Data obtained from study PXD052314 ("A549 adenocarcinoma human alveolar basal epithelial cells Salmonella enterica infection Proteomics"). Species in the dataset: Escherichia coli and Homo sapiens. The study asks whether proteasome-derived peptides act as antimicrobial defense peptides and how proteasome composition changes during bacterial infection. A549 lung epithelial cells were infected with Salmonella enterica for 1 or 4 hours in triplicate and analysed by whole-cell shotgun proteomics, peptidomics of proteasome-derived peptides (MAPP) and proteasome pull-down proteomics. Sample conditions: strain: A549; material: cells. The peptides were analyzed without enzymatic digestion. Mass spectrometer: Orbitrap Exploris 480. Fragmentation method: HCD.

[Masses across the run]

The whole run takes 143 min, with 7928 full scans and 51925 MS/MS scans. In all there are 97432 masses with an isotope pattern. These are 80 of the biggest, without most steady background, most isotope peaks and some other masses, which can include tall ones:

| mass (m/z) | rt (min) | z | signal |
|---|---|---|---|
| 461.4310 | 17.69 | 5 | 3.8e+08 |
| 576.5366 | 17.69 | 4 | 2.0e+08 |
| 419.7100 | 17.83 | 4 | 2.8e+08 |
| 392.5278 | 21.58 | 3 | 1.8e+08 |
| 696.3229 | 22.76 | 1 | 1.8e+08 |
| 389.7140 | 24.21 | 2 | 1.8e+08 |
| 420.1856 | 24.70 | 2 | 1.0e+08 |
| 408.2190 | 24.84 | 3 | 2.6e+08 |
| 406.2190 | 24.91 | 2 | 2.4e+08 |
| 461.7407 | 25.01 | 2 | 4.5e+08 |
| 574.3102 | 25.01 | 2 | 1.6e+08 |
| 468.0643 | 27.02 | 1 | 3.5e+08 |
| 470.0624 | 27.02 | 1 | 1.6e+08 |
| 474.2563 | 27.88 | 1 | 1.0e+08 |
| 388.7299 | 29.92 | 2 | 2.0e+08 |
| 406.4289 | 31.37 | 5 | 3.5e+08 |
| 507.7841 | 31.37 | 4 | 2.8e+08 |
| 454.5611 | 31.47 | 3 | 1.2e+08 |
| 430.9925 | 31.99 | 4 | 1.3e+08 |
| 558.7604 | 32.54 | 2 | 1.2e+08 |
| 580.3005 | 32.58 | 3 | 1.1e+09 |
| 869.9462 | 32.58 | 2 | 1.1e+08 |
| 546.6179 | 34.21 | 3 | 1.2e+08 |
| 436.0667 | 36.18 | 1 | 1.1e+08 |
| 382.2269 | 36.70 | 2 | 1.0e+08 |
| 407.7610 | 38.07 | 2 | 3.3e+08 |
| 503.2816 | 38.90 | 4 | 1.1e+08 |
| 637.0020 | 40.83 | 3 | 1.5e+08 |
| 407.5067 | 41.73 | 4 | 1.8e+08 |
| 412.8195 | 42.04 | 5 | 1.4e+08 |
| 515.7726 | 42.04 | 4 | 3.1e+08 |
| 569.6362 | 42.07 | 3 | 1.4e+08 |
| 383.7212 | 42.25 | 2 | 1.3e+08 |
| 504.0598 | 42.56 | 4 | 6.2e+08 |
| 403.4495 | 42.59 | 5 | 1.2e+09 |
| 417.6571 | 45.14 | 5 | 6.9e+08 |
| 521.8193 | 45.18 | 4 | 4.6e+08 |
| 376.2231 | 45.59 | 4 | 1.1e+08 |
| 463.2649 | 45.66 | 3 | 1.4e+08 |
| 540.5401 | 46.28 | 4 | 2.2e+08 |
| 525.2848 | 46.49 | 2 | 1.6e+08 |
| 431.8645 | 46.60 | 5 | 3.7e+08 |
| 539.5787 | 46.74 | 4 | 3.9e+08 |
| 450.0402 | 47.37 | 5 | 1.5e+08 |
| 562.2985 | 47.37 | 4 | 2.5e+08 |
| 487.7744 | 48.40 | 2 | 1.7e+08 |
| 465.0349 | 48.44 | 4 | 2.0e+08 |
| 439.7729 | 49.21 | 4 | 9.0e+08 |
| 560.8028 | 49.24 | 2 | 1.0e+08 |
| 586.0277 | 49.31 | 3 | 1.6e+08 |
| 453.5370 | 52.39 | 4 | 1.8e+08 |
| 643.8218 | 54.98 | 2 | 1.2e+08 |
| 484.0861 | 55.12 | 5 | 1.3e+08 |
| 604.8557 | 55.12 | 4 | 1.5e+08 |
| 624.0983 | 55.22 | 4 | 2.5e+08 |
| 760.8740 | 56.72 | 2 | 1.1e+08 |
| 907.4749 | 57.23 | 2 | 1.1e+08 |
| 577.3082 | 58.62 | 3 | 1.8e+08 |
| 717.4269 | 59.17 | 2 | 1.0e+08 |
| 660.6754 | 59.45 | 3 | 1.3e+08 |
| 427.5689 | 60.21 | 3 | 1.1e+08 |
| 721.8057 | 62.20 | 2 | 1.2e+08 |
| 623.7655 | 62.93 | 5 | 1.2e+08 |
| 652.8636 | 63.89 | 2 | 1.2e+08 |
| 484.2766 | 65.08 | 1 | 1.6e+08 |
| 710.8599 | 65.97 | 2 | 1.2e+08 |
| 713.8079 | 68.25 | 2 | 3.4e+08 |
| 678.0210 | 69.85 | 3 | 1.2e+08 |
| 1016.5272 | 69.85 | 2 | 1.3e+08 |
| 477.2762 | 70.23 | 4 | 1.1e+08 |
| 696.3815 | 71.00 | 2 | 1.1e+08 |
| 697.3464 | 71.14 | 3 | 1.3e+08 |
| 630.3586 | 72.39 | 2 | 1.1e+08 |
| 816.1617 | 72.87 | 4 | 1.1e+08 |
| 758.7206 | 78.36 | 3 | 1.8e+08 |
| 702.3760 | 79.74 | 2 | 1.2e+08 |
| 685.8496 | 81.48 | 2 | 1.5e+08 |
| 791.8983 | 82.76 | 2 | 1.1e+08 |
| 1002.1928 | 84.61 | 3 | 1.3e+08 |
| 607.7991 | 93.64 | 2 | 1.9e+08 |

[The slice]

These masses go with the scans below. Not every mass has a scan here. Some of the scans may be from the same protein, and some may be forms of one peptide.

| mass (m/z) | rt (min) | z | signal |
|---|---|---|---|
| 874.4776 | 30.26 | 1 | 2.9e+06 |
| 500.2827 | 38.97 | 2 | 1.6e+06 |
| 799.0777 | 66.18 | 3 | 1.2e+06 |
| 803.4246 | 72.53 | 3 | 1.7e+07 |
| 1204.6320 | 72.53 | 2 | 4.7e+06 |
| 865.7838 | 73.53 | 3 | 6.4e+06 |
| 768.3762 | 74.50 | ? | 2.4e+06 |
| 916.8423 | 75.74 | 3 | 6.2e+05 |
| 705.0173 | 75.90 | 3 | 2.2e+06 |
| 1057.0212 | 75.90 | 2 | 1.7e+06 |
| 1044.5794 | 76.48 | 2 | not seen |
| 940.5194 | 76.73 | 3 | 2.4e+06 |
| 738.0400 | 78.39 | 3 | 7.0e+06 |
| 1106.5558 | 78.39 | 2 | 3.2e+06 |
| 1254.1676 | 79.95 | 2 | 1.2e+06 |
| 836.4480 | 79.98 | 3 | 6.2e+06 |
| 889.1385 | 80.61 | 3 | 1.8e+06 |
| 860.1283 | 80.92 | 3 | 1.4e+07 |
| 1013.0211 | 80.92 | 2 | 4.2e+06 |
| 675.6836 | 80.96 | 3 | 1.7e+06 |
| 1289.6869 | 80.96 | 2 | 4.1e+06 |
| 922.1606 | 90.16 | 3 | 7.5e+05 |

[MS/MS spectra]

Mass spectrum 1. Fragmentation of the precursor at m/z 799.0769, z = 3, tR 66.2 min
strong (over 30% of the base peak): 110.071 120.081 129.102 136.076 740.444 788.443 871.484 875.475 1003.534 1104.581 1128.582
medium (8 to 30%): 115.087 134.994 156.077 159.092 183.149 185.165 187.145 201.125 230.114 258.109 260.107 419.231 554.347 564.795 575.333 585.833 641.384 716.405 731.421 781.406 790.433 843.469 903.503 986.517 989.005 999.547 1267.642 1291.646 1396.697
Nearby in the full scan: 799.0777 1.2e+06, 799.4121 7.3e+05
Candidates:
1) VQRVASVMQEYTQSGGVRPFGV (0.99)
Protein: Proteasome subunit alpha type-2 (PSMA2, P25787)
Interpreted peaks:
y4	419.231
y5	575.333
y7	731.421
y8	788.443
y9	875.475
y10	1003.534
y11	1104.581
y12	1267.642
y13	1396.697
b5	554.347
b7	740.444
b8	871.484
b9	999.547
b10	1128.582
b10^2	564.795
b11	1291.646
b18^2	989.005
y10-NH3	986.517
int. TQ	230.114
int. QE	258.109
int. MQ	260.107
Imm-F	120.081
Imm-Y	136.076

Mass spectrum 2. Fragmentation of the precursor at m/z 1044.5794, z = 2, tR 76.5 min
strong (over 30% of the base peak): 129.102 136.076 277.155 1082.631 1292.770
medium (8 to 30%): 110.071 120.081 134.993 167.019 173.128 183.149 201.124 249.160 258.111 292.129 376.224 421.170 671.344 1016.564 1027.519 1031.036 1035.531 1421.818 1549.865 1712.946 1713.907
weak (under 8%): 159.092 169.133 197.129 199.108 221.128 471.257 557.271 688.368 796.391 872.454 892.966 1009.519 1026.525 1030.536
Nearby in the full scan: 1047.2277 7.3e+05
Candidates:
1) YLVYQEPIPTAQLVQRVA (0.90)
Protein: Proteasome subunit alpha type-2 (PSMA2, P25787)
Interpreted peaks:
y10	1082.631
y12	1292.770
y13	1421.818
y14	1549.865
y15	1712.946
b2	277.155
b3	376.224
b6	796.391
a2	249.160
int. PT	199.108
int. QE	258.111
int. YQ	292.129
int. YQE	421.170
Imm-Y	136.076

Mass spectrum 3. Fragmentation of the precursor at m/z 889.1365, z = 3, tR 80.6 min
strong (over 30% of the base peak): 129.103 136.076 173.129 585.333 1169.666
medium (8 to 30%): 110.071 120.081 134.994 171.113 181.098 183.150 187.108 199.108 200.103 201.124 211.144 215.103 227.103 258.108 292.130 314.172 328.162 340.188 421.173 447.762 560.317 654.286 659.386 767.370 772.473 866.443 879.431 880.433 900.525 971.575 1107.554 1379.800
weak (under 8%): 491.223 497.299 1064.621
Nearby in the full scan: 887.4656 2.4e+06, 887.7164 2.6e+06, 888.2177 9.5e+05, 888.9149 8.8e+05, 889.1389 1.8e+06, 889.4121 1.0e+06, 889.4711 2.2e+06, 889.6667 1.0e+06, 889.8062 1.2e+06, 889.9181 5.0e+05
Candidates:
1) AQQYYLVYQEPIPTAQLVQRVAS (0.99)
Protein: Proteasome subunit alpha type-2 (PSMA2, P25787)
Interpreted peaks:
y5	560.317
y6	659.386
y7	772.473
y8	900.525
y9	971.575
y11	1169.666
y11^2	585.333
y13	1379.800
b2	200.103
b3	328.162
b4	491.223
b5	654.286
b6	767.370
b7	866.443
int. VA	171.113
int. PT-H2O	181.098
int. PI-CO	183.150
int. PT	199.108
int. PI	211.144
int. EP	227.103
int. QE	258.108
int. QY	292.130
int. EPI	340.188
int. YQE	421.173
Imm-Y	136.076

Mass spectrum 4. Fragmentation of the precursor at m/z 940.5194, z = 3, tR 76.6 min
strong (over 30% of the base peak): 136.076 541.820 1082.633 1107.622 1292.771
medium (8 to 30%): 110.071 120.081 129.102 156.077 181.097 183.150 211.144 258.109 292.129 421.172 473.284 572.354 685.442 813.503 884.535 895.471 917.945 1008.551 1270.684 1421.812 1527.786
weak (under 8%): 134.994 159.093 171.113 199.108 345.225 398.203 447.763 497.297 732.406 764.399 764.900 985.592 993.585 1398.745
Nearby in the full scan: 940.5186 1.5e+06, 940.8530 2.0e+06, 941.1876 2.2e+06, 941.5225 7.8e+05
Relative to scan 2, this peptide measures about 731.39 Da heavier. Shared peaks include scan 2's y10, y12 and y13. Moved by the same mass: that scan's b2 to 1008.551 (b8 here), b3 to 1107.622 (b9 here), b6 to 1527.786 (b12 here).
Candidates:
1) KLAQQYYLVYQEPIPTAQLVQRVA (0.99)
Protein: Proteasome subunit alpha type-2 (PSMA2, P25787)
Interpreted peaks:
y3	345.225
y4	473.284
y5	572.354
y6	685.442
y7	813.503
y8	884.535
y10	1082.633
y10^2	541.820
y12	1292.771
y13	1421.812
b6	732.406
b7	895.471
b8	1008.551
b9	1107.622
b10	1270.684
b11	1398.745
b12	1527.786
b12^2	764.399
y2-H2O	171.113
int. PT-H2O	181.097
int. PI-CO	183.150
int. PT	199.108
int. PI	211.144
int. QE	258.109
int. QY	292.129
int. PTAQ	398.203
int. YQE	421.172
Imm-Y	136.076
b12^2 iso1	764.900

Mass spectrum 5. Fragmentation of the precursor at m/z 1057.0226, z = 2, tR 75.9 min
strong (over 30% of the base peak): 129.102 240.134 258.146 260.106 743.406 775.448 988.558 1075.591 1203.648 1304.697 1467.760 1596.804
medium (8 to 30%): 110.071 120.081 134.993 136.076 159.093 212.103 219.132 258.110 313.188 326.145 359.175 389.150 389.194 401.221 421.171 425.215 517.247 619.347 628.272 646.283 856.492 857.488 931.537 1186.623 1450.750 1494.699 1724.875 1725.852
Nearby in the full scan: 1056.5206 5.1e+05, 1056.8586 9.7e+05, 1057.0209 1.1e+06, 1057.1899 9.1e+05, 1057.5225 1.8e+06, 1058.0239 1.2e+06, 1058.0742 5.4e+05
Candidates:
1) ASVMQEYTQSGGVRPFGVSL (0.99)
Protein: Proteasome subunit alpha type-2 (PSMA2, P25787)
Interpreted peaks:
y2	219.132
y6	619.347
y7	775.448
y9	931.537
y10	988.558
y11	1075.591
y12	1203.648
y13	1304.697
y14	1467.760
y15	1596.804
y16	1724.875
b3	258.146
b5	517.247
b6	646.283
b14	1494.699
y8-NH3	857.488
y12-NH3	1186.623
y14-NH3	1450.750
b3-H2O	240.134
b6-H2O	628.272
int. QE	258.110
int. MQ	260.106
int. VMQ	359.175
int. MQE	389.150
int. PFGV	401.221
int. QEY	421.171
Imm-F	120.081
Imm-Y	136.076

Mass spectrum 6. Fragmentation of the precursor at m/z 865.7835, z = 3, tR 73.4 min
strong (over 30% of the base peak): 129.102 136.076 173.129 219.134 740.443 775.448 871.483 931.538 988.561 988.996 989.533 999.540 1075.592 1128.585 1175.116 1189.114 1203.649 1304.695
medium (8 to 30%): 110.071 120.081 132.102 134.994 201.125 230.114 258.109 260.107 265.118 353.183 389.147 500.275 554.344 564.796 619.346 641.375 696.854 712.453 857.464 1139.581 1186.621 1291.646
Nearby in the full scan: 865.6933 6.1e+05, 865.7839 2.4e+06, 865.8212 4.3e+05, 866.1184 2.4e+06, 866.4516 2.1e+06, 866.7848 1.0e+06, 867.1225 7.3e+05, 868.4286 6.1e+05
Against scan 1, the neutral mass is about 200.12 Da heavier. Recurring here: that scan's b5, b7, b8, b9, b10, b10^2, b11 and b18^2. Moved by the same mass: that scan's y4 to 619.346 (y6 here), y5 to 775.448 (y7 here), y7 to 931.538 (y9 here), y8 to 988.561 (y10 here), y9 to 1075.592 (y11 here).
Candidates:
1) VQRVASVMQEYTQSGGVRPFGVSL (0.99)
Protein: Proteasome subunit alpha type-2 (PSMA2, P25787)
Interpreted peaks:
y1	132.102
y2	219.134
y6	619.346
y7	775.448
y9	931.538
y10	988.561
y11	1075.592
y12	1203.649
y13	1304.695
b5	554.344
b6	641.375
b7	740.443
b8	871.483
b9	999.540
b9^2	500.275
b10	1128.585
b10^2	564.796
b11	1291.646
b12^2	696.854
b18^2	988.996
b21^2	1139.581
b22^2	1189.114
y2-H2O	201.125
y12-NH3	1186.621
a7	712.453
int. TQ	230.114
int. QE	258.109
int. MQ	260.107
int. YT	265.118
int. MQE	389.147
Imm-F	120.081
Imm-Y	136.076

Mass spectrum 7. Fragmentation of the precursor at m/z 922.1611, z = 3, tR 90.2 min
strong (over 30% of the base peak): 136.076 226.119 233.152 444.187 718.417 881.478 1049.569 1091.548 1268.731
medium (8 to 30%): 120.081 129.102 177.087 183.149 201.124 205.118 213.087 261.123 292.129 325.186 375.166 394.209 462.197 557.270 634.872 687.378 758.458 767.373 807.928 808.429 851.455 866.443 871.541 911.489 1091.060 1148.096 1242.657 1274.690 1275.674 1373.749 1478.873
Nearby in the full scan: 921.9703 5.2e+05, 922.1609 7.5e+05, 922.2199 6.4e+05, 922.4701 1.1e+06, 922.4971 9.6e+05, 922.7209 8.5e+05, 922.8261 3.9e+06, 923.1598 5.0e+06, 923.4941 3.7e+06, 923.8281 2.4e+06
Relative to scan 3, the neutral mass is about 99.07 Da heavier. Shared peaks include that scan's b6 and b7. Moved by the same mass, divided by the ion's charge: scan 3's y6 to 758.458 (y7 here), y7 to 871.541 (y8 here), y11 to 1268.731 (y12 here), y11^2 to 634.872 (y12^2 here), y13 to 1478.873 (y14 here).
Candidates:
1) AQQYYLVYQEPIPTAQLVQRVASV (0.90)
Protein: Proteasome subunit alpha type-2 (PSMA2, P25787)
Interpreted peaks:
y2	205.118
y7	758.458
y8	871.541
y12	1268.731
y12^2	634.872
y14	1478.873
b6	767.373
b7	866.443
y22-NH3^2	1274.690
Imm-Y	136.076

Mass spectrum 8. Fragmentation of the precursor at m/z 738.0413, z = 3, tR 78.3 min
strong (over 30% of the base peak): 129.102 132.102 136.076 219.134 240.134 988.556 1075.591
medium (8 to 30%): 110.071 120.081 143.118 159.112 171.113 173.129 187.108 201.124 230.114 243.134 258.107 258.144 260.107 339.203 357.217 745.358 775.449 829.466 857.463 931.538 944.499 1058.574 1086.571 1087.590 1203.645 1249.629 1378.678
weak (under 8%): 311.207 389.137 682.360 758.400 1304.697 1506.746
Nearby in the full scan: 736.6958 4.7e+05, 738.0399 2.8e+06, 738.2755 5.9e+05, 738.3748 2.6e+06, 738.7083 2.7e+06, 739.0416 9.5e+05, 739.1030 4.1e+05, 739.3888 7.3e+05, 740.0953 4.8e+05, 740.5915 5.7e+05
Relative to scan 5, this peptide measures about 99.07 Da heavier. The peaks in common include that scan's y2, y7, y9, y10, y11, y12 and y13. Shifted by that mass: scan 5's b3 to 357.217 (b4 here), b6 to 745.358 (b7 here).
Candidates:
1) VASVMQEYTQSGGVRPFGVSL (0.99)
Protein: Proteasome subunit alpha type-2 (PSMA2, P25787)
Interpreted peaks:
y1	132.102
y2	219.134
y7	775.449
y9	931.538
y10	988.556
y11	1075.591
y12	1203.645
y13	1304.697
b2	171.113
b3	258.144
b4	357.217
b7	745.358
y2-H2O	201.124
y11-NH3	1058.574
b3-H2O	240.134
b4-H2O	339.203
a2	143.118
int. SV-CO	159.112
int. SV	187.108
int. TQ	230.114
int. QE	258.107
int. MQ	260.107
Imm-F	120.081
Imm-Y	136.076

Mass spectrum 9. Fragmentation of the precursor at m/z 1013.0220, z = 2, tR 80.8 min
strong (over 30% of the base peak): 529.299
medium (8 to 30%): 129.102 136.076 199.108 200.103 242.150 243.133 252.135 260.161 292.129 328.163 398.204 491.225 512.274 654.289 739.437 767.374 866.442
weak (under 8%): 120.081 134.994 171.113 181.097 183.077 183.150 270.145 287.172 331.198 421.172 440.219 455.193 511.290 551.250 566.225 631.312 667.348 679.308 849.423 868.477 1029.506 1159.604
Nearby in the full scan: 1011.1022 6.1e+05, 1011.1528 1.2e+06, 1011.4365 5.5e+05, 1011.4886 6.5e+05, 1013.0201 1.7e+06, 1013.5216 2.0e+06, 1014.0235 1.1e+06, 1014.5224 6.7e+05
Relative to scan 3, the neutral mass is about 640.36 Da lighter. Recurring here: scan 3's b2, b3, b4, b5, b6 and b7. Shifted by that mass: scan 3's y8 to 260.161 (y2 here), y11 to 529.299 (y5 here), y13 to 739.437 (y7 here).
Candidates:
1) AQQYYLVYQEPIPTAQL (0.99)
Protein: Proteasome subunit alpha type-2 (PSMA2, P25787)
Interpreted peaks:
y2	260.161
y3	331.198
y5	529.299
y7	739.437
y8	868.477
y10	1159.604
b2	200.103
b3	328.163
b4	491.225
b5	654.289
b6	767.374
b7	866.442
b8	1029.506
y2-H2O	242.150
y2-NH3	243.133
y5-H2O	511.290
y5-NH3	512.274
b2-NH3	183.077
b7-NH3	849.423
int. PT-CO	171.113
int. PT-H2O	181.097
int. PT	199.108
int. PTA-H2O	252.135
int. PTA	270.145
int. QY	292.129
int. PTAQ	398.204
int. YQE	421.172
int. YYL	440.219
int. QYY	455.193
Imm-Y	136.076

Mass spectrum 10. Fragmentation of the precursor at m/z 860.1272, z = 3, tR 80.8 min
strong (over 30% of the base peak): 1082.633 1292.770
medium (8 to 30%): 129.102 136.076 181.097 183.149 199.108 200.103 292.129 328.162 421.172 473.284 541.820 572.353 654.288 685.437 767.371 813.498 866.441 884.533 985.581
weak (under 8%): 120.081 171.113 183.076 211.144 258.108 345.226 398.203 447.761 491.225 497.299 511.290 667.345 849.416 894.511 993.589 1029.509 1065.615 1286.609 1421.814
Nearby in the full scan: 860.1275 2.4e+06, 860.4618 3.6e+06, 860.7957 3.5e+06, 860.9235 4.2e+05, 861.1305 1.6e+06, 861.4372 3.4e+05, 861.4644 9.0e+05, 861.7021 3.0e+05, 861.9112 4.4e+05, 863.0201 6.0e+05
Against scan 3, this peptide measures about 87.03 Da lighter. The peaks in common include scan 3's b2, b3, b4, b5, b6 and b7. Moved by the same mass: that scan's y5 to 473.284 (y4 here), y6 to 572.353 (y5 here), y7 to 685.437 (y6 here), y8 to 813.498 (y7 here), y9 to 884.533 (y8 here).
Candidates:
1) AQQYYLVYQEPIPTAQLVQRVA (0.99)
Protein: Proteasome subunit alpha type-2 (PSMA2, P25787)
Interpreted peaks:
y3	345.226
y4	473.284
y5	572.353
y6	685.437
y7	813.498
y8	884.533
y9	985.581
y10	1082.633
y10^2	541.820
y12	1292.770
y13	1421.814
b2	200.103
b3	328.162
b4	491.225
b5	654.288
b6	767.371
b7	866.441
b8	1029.509
b10	1286.609
y2-H2O	171.113
y10-NH3	1065.615
b2-NH3	183.076
b7-NH3	849.416
int. PT-H2O	181.097
int. PI-CO	183.149
int. PT	199.108
int. PI	211.144
int. QE	258.108
int. QY	292.129
int. PTAQ	398.203
int. YQE	421.172
int. PTAQL	511.290
Imm-Y	136.076

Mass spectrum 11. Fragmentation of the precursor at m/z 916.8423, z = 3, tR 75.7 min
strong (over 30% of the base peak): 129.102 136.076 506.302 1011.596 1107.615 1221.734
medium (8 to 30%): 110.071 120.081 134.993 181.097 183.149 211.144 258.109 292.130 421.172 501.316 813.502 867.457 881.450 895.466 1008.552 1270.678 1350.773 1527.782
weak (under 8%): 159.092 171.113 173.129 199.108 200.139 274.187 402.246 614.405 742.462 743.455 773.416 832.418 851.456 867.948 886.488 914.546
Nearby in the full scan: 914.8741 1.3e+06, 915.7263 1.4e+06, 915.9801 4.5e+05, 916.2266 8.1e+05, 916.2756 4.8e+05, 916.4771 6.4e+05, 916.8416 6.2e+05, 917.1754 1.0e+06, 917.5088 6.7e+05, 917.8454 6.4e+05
Against scan 4, the neutral mass is about 71.03 Da lighter. The peaks in common include that scan's b7, b8, b9, b10 and b12. Moved by the same mass: that scan's y3 to 274.187 (y2 here), y4 to 402.246 (y3 here), y5 to 501.316 (y4 here), y6 to 614.405 (y5 here), y7 to 742.462 (y6 here).
Candidates:
1) KLAQQYYLVYQEPIPTAQLVQRV (0.99)
Protein: Proteasome subunit alpha type-2 (PSMA2, P25787)
Interpreted peaks:
y2	274.187
y3	402.246
y4	501.316
y5	614.405
y6	742.462
y7	813.502
y8	914.546
y9	1011.596
y9^2	506.302
y11	1221.734
y12	1350.773
b7	895.466
b8	1008.552
b9	1107.615
b10	1270.678
b12	1527.782
int. PT-CO	171.113
int. PT-H2O	181.097
int. PI-CO	183.149
int. PT	199.108
int. PI	211.144
int. QE	258.109
int. QY	292.130
int. YQE	421.172
Imm-Y	136.076

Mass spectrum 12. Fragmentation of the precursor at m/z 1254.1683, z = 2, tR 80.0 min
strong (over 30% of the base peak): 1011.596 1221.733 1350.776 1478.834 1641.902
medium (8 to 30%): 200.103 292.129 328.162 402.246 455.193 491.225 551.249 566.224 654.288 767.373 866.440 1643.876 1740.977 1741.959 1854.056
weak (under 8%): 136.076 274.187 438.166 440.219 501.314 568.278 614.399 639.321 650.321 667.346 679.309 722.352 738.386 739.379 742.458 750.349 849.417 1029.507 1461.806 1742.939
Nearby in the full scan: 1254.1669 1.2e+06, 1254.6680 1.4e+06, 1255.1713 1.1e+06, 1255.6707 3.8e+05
Against scan 10, the neutral mass is about 71.04 Da lighter. Shared peaks include that scan's b2, b3, b4, b5, b6, b7 and b8. Shifted by that mass: that scan's y3 to 274.187 (y2 here), y4 to 402.246 (y3 here), y5 to 501.314 (y4 here), y6 to 614.399 (y5 here), y7 to 742.458 (y6 here).
Candidates:
1) AQQYYLVYQEPIPTAQLVQRV (0.99)
Protein: Proteasome subunit alpha type-2 (PSMA2, P25787)
Interpreted peaks:
y2	274.187
y3	402.246
y4	501.314
y5	614.399
y6	742.458
y9	1011.596
y11	1221.733
y12	1350.776
y13	1478.834
y14	1641.902
y15	1740.977
y16	1854.056
b2	200.103
b3	328.162
b4	491.225
b5	654.288
b6	767.373
b7	866.440
b8	1029.507
y13-NH3	1461.806
b6-NH3	750.349
b7-NH3	849.417
a6	739.379
int. QY	292.129
int. YYL	440.219
int. QYY	455.193
int. QYYL	568.278
Imm-Y	136.076

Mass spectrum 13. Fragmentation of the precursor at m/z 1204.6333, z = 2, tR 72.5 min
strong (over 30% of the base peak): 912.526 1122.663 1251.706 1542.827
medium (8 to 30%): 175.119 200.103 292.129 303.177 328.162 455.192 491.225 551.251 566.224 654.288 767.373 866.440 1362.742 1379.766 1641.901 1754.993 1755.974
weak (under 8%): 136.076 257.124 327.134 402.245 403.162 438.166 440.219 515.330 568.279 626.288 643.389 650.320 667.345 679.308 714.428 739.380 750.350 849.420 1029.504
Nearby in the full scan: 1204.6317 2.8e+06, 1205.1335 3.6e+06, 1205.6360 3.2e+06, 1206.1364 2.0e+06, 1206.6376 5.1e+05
Relative to scan 12, this peptide measures about 99.07 Da lighter. Shared peaks include that scan's b2, b3, b4, b5, b6, b7 and b8. Moved by the same mass: scan 12's y2 to 175.119 (y1 here), y3 to 303.177 (y2 here), y4 to 402.245 (y3 here), y5 to 515.330 (y4 here), y6 to 643.389 (y5 here).
Candidates:
1) AQQYYLVYQEPIPTAQLVQR (0.99)
Protein: Proteasome subunit alpha type-2 (PSMA2, P25787)
Interpreted peaks:
y1	175.119
y2	303.177
y3	402.245
y4	515.330
y5	643.389
y6	714.428
y8	912.526
y10	1122.663
y11	1251.706
y12	1379.766
y13	1542.827
y14	1641.901
y15	1754.993
b2	200.103
b3	328.162
b4	491.225
b5	654.288
b6	767.373
b7	866.440
b8	1029.504
y12-NH3	1362.742
b6-NH3	750.350
b7-NH3	849.420
a6	739.380
int. QQ	257.124
int. QY	292.129
int. YY	327.134
int. YYL	440.219
int. QYY	455.192
int. QYYL	568.279
Imm-Y	136.076

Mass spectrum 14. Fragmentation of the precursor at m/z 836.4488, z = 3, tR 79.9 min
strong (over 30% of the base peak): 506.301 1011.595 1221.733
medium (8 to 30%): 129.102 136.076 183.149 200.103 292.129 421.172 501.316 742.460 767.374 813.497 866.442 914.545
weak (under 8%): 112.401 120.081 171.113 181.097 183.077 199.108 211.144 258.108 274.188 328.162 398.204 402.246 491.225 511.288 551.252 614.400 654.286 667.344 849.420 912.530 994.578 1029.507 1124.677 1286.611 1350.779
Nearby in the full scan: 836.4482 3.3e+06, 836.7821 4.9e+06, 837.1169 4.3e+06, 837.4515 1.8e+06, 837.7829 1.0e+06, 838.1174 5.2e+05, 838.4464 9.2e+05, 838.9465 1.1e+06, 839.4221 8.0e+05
Same neutral mass as scan 12, at another charge and at about the same time. Recurring here: that scan's y2, y3, y4, y5, y6, y9, y11 and y12.
Candidates:
1) AQQYYLVYQEPIPTAQLVQRV (0.99)
Protein: Proteasome subunit alpha type-2 (PSMA2, P25787)
Interpreted peaks:
y2	274.188
y3	402.246
y4	501.316
y5	614.400
y6	742.460
y7	813.497
y8	914.545
y9	1011.595
y9^2	506.301
y10	1124.677
y11	1221.733
y12	1350.779
b2	200.103
b3	328.162
b4	491.225
b5	654.286
b6	767.374
b7	866.442
b8	1029.507
b10	1286.611
y9-NH3	994.578
b2-NH3	183.077
b7-NH3	849.420
int. PT-CO	171.113
int. PT-H2O	181.097
int. PI-CO	183.149
int. PT	199.108
int. PI	211.144
int. QE	258.108
int. QY	292.129
int. PTAQ	398.204
int. YQE	421.172
int. PTAQL	511.288
Imm-Y	136.076

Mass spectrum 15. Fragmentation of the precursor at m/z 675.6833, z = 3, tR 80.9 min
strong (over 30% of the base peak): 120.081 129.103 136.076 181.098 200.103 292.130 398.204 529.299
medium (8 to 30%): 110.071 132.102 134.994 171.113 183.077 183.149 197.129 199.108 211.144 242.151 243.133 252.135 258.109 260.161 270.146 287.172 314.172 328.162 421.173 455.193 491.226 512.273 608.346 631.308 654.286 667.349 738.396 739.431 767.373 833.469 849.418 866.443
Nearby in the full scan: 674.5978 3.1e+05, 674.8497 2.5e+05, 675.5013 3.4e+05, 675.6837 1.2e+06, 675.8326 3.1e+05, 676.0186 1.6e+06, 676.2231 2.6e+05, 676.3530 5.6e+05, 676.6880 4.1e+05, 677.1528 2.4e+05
The same neutral mass as scan 9, at another charge and at about the same time. Shared peaks include that scan's b3, b4, b5, b6, b7, y2, y5 and y7.
Candidates:
1) AQQYYLVYQEPIPTAQL (0.99)
Protein: Proteasome subunit alpha type-2 (PSMA2, P25787)
Interpreted peaks:
y1	132.102
y2	260.161
y5	529.299
y7	739.431
b2	200.103
b3	328.162
b4	491.226
b5	654.286
b6	767.373
b7	866.443
y2-H2O	242.151
y2-NH3	243.133
y3-NH3	314.172
y5-NH3	512.273
b2-NH3	183.077
b7-NH3	849.418
int. PT-CO	171.113
int. PT-H2O	181.098
int. PI-CO	183.149
int. PT	199.108
int. PI	211.144
int. PTA-H2O	252.135
int. QE	258.109
int. PTA	270.146
int. QY	292.130
int. PTAQ	398.204
int. YQE	421.173
int. QYY	455.193
int. PIPTAQ	608.346
Imm-Y	136.076

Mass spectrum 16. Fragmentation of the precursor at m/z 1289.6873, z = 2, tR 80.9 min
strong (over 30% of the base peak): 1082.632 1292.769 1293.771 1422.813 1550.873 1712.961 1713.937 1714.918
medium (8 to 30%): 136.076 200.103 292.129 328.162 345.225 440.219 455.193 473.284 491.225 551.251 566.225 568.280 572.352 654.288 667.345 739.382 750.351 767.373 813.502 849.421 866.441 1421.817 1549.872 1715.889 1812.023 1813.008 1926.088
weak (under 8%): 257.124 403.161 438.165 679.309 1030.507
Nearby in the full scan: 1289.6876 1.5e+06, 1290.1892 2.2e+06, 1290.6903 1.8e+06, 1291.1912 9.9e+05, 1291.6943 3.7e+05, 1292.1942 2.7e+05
Same neutral mass as scan 10, at another charge and at about the same time. The peaks in common include scan 10's b7, y3, y4, y5, y7, y10, y12 and y13.
Candidates:
1) AQQYYLVYQEPIPTAQLVQRVA (0.99)
Protein: Proteasome subunit alpha type-2 (PSMA2, P25787)
Interpreted peaks:
y3	345.225
y4	473.284
y5	572.352
y7	813.502
y10	1082.632
y12	1292.769
y13	1421.817
y14	1549.872
b2	200.103
b3	328.162
b4	491.225
b5	654.288
b6	767.373
b7	866.441
b6-NH3	750.351
b7-NH3	849.421
a6	739.382
int. QQ	257.124
int. QY	292.129
int. YYL	440.219
int. QYY	455.193
int. QYYL	568.280
Imm-Y	136.076
y12 iso1	1293.771
y13 iso1	1422.813
y14 iso1	1550.873

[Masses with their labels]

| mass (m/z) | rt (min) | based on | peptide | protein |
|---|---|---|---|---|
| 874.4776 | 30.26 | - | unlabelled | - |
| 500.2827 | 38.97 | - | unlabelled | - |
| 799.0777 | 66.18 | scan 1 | VQRVASVMQEYTQSGGVRPFGV | PSMA2 |
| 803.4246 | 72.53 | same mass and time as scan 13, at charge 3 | AQQYYLVYQEPIPTAQLVQR | PSMA2 |
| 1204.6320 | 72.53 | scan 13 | AQQYYLVYQEPIPTAQLVQR | PSMA2 |
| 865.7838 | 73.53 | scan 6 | VQRVASVMQEYTQSGGVRPFGVSL | PSMA2 |
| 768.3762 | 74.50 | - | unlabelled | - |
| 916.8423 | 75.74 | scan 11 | KLAQQYYLVYQEPIPTAQLVQRV | PSMA2 |
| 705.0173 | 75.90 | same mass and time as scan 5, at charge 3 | ASVMQEYTQSGGVRPFGVSL | PSMA2 |
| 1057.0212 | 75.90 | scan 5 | ASVMQEYTQSGGVRPFGVSL | PSMA2 |
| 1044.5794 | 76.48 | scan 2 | YLVYQEPIPTAQLVQRVA | PSMA2 |
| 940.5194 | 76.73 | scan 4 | KLAQQYYLVYQEPIPTAQLVQRVA | PSMA2 |
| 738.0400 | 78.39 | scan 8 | VASVMQEYTQSGGVRPFGVSL | PSMA2 |
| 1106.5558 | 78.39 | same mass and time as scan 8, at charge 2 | VASVMQEYTQSGGVRPFGVSL | PSMA2 |
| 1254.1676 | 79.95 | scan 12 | AQQYYLVYQEPIPTAQLVQRV | PSMA2 |
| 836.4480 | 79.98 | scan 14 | AQQYYLVYQEPIPTAQLVQRV | PSMA2 |
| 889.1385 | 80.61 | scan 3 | AQQYYLVYQEPIPTAQLVQRVAS | PSMA2 |
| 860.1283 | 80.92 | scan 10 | AQQYYLVYQEPIPTAQLVQRVA | PSMA2 |
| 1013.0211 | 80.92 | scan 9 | AQQYYLVYQEPIPTAQL | PSMA2 |
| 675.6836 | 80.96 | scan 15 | AQQYYLVYQEPIPTAQL | PSMA2 |
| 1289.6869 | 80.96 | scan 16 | AQQYYLVYQEPIPTAQLVQRVA | PSMA2 |
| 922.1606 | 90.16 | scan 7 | AQQYYLVYQEPIPTAQLVQRVASV | PSMA2 |

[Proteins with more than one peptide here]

- Scans 1, 2, 3, 4, 5, 6, 7, 8, 9, 10, 11, 12, 13, 14, 15 and 16: 13 peptides of Proteasome subunit alpha type-2 (PSMA2, P25787). These scans cover residues 92-134 of its 234 residues.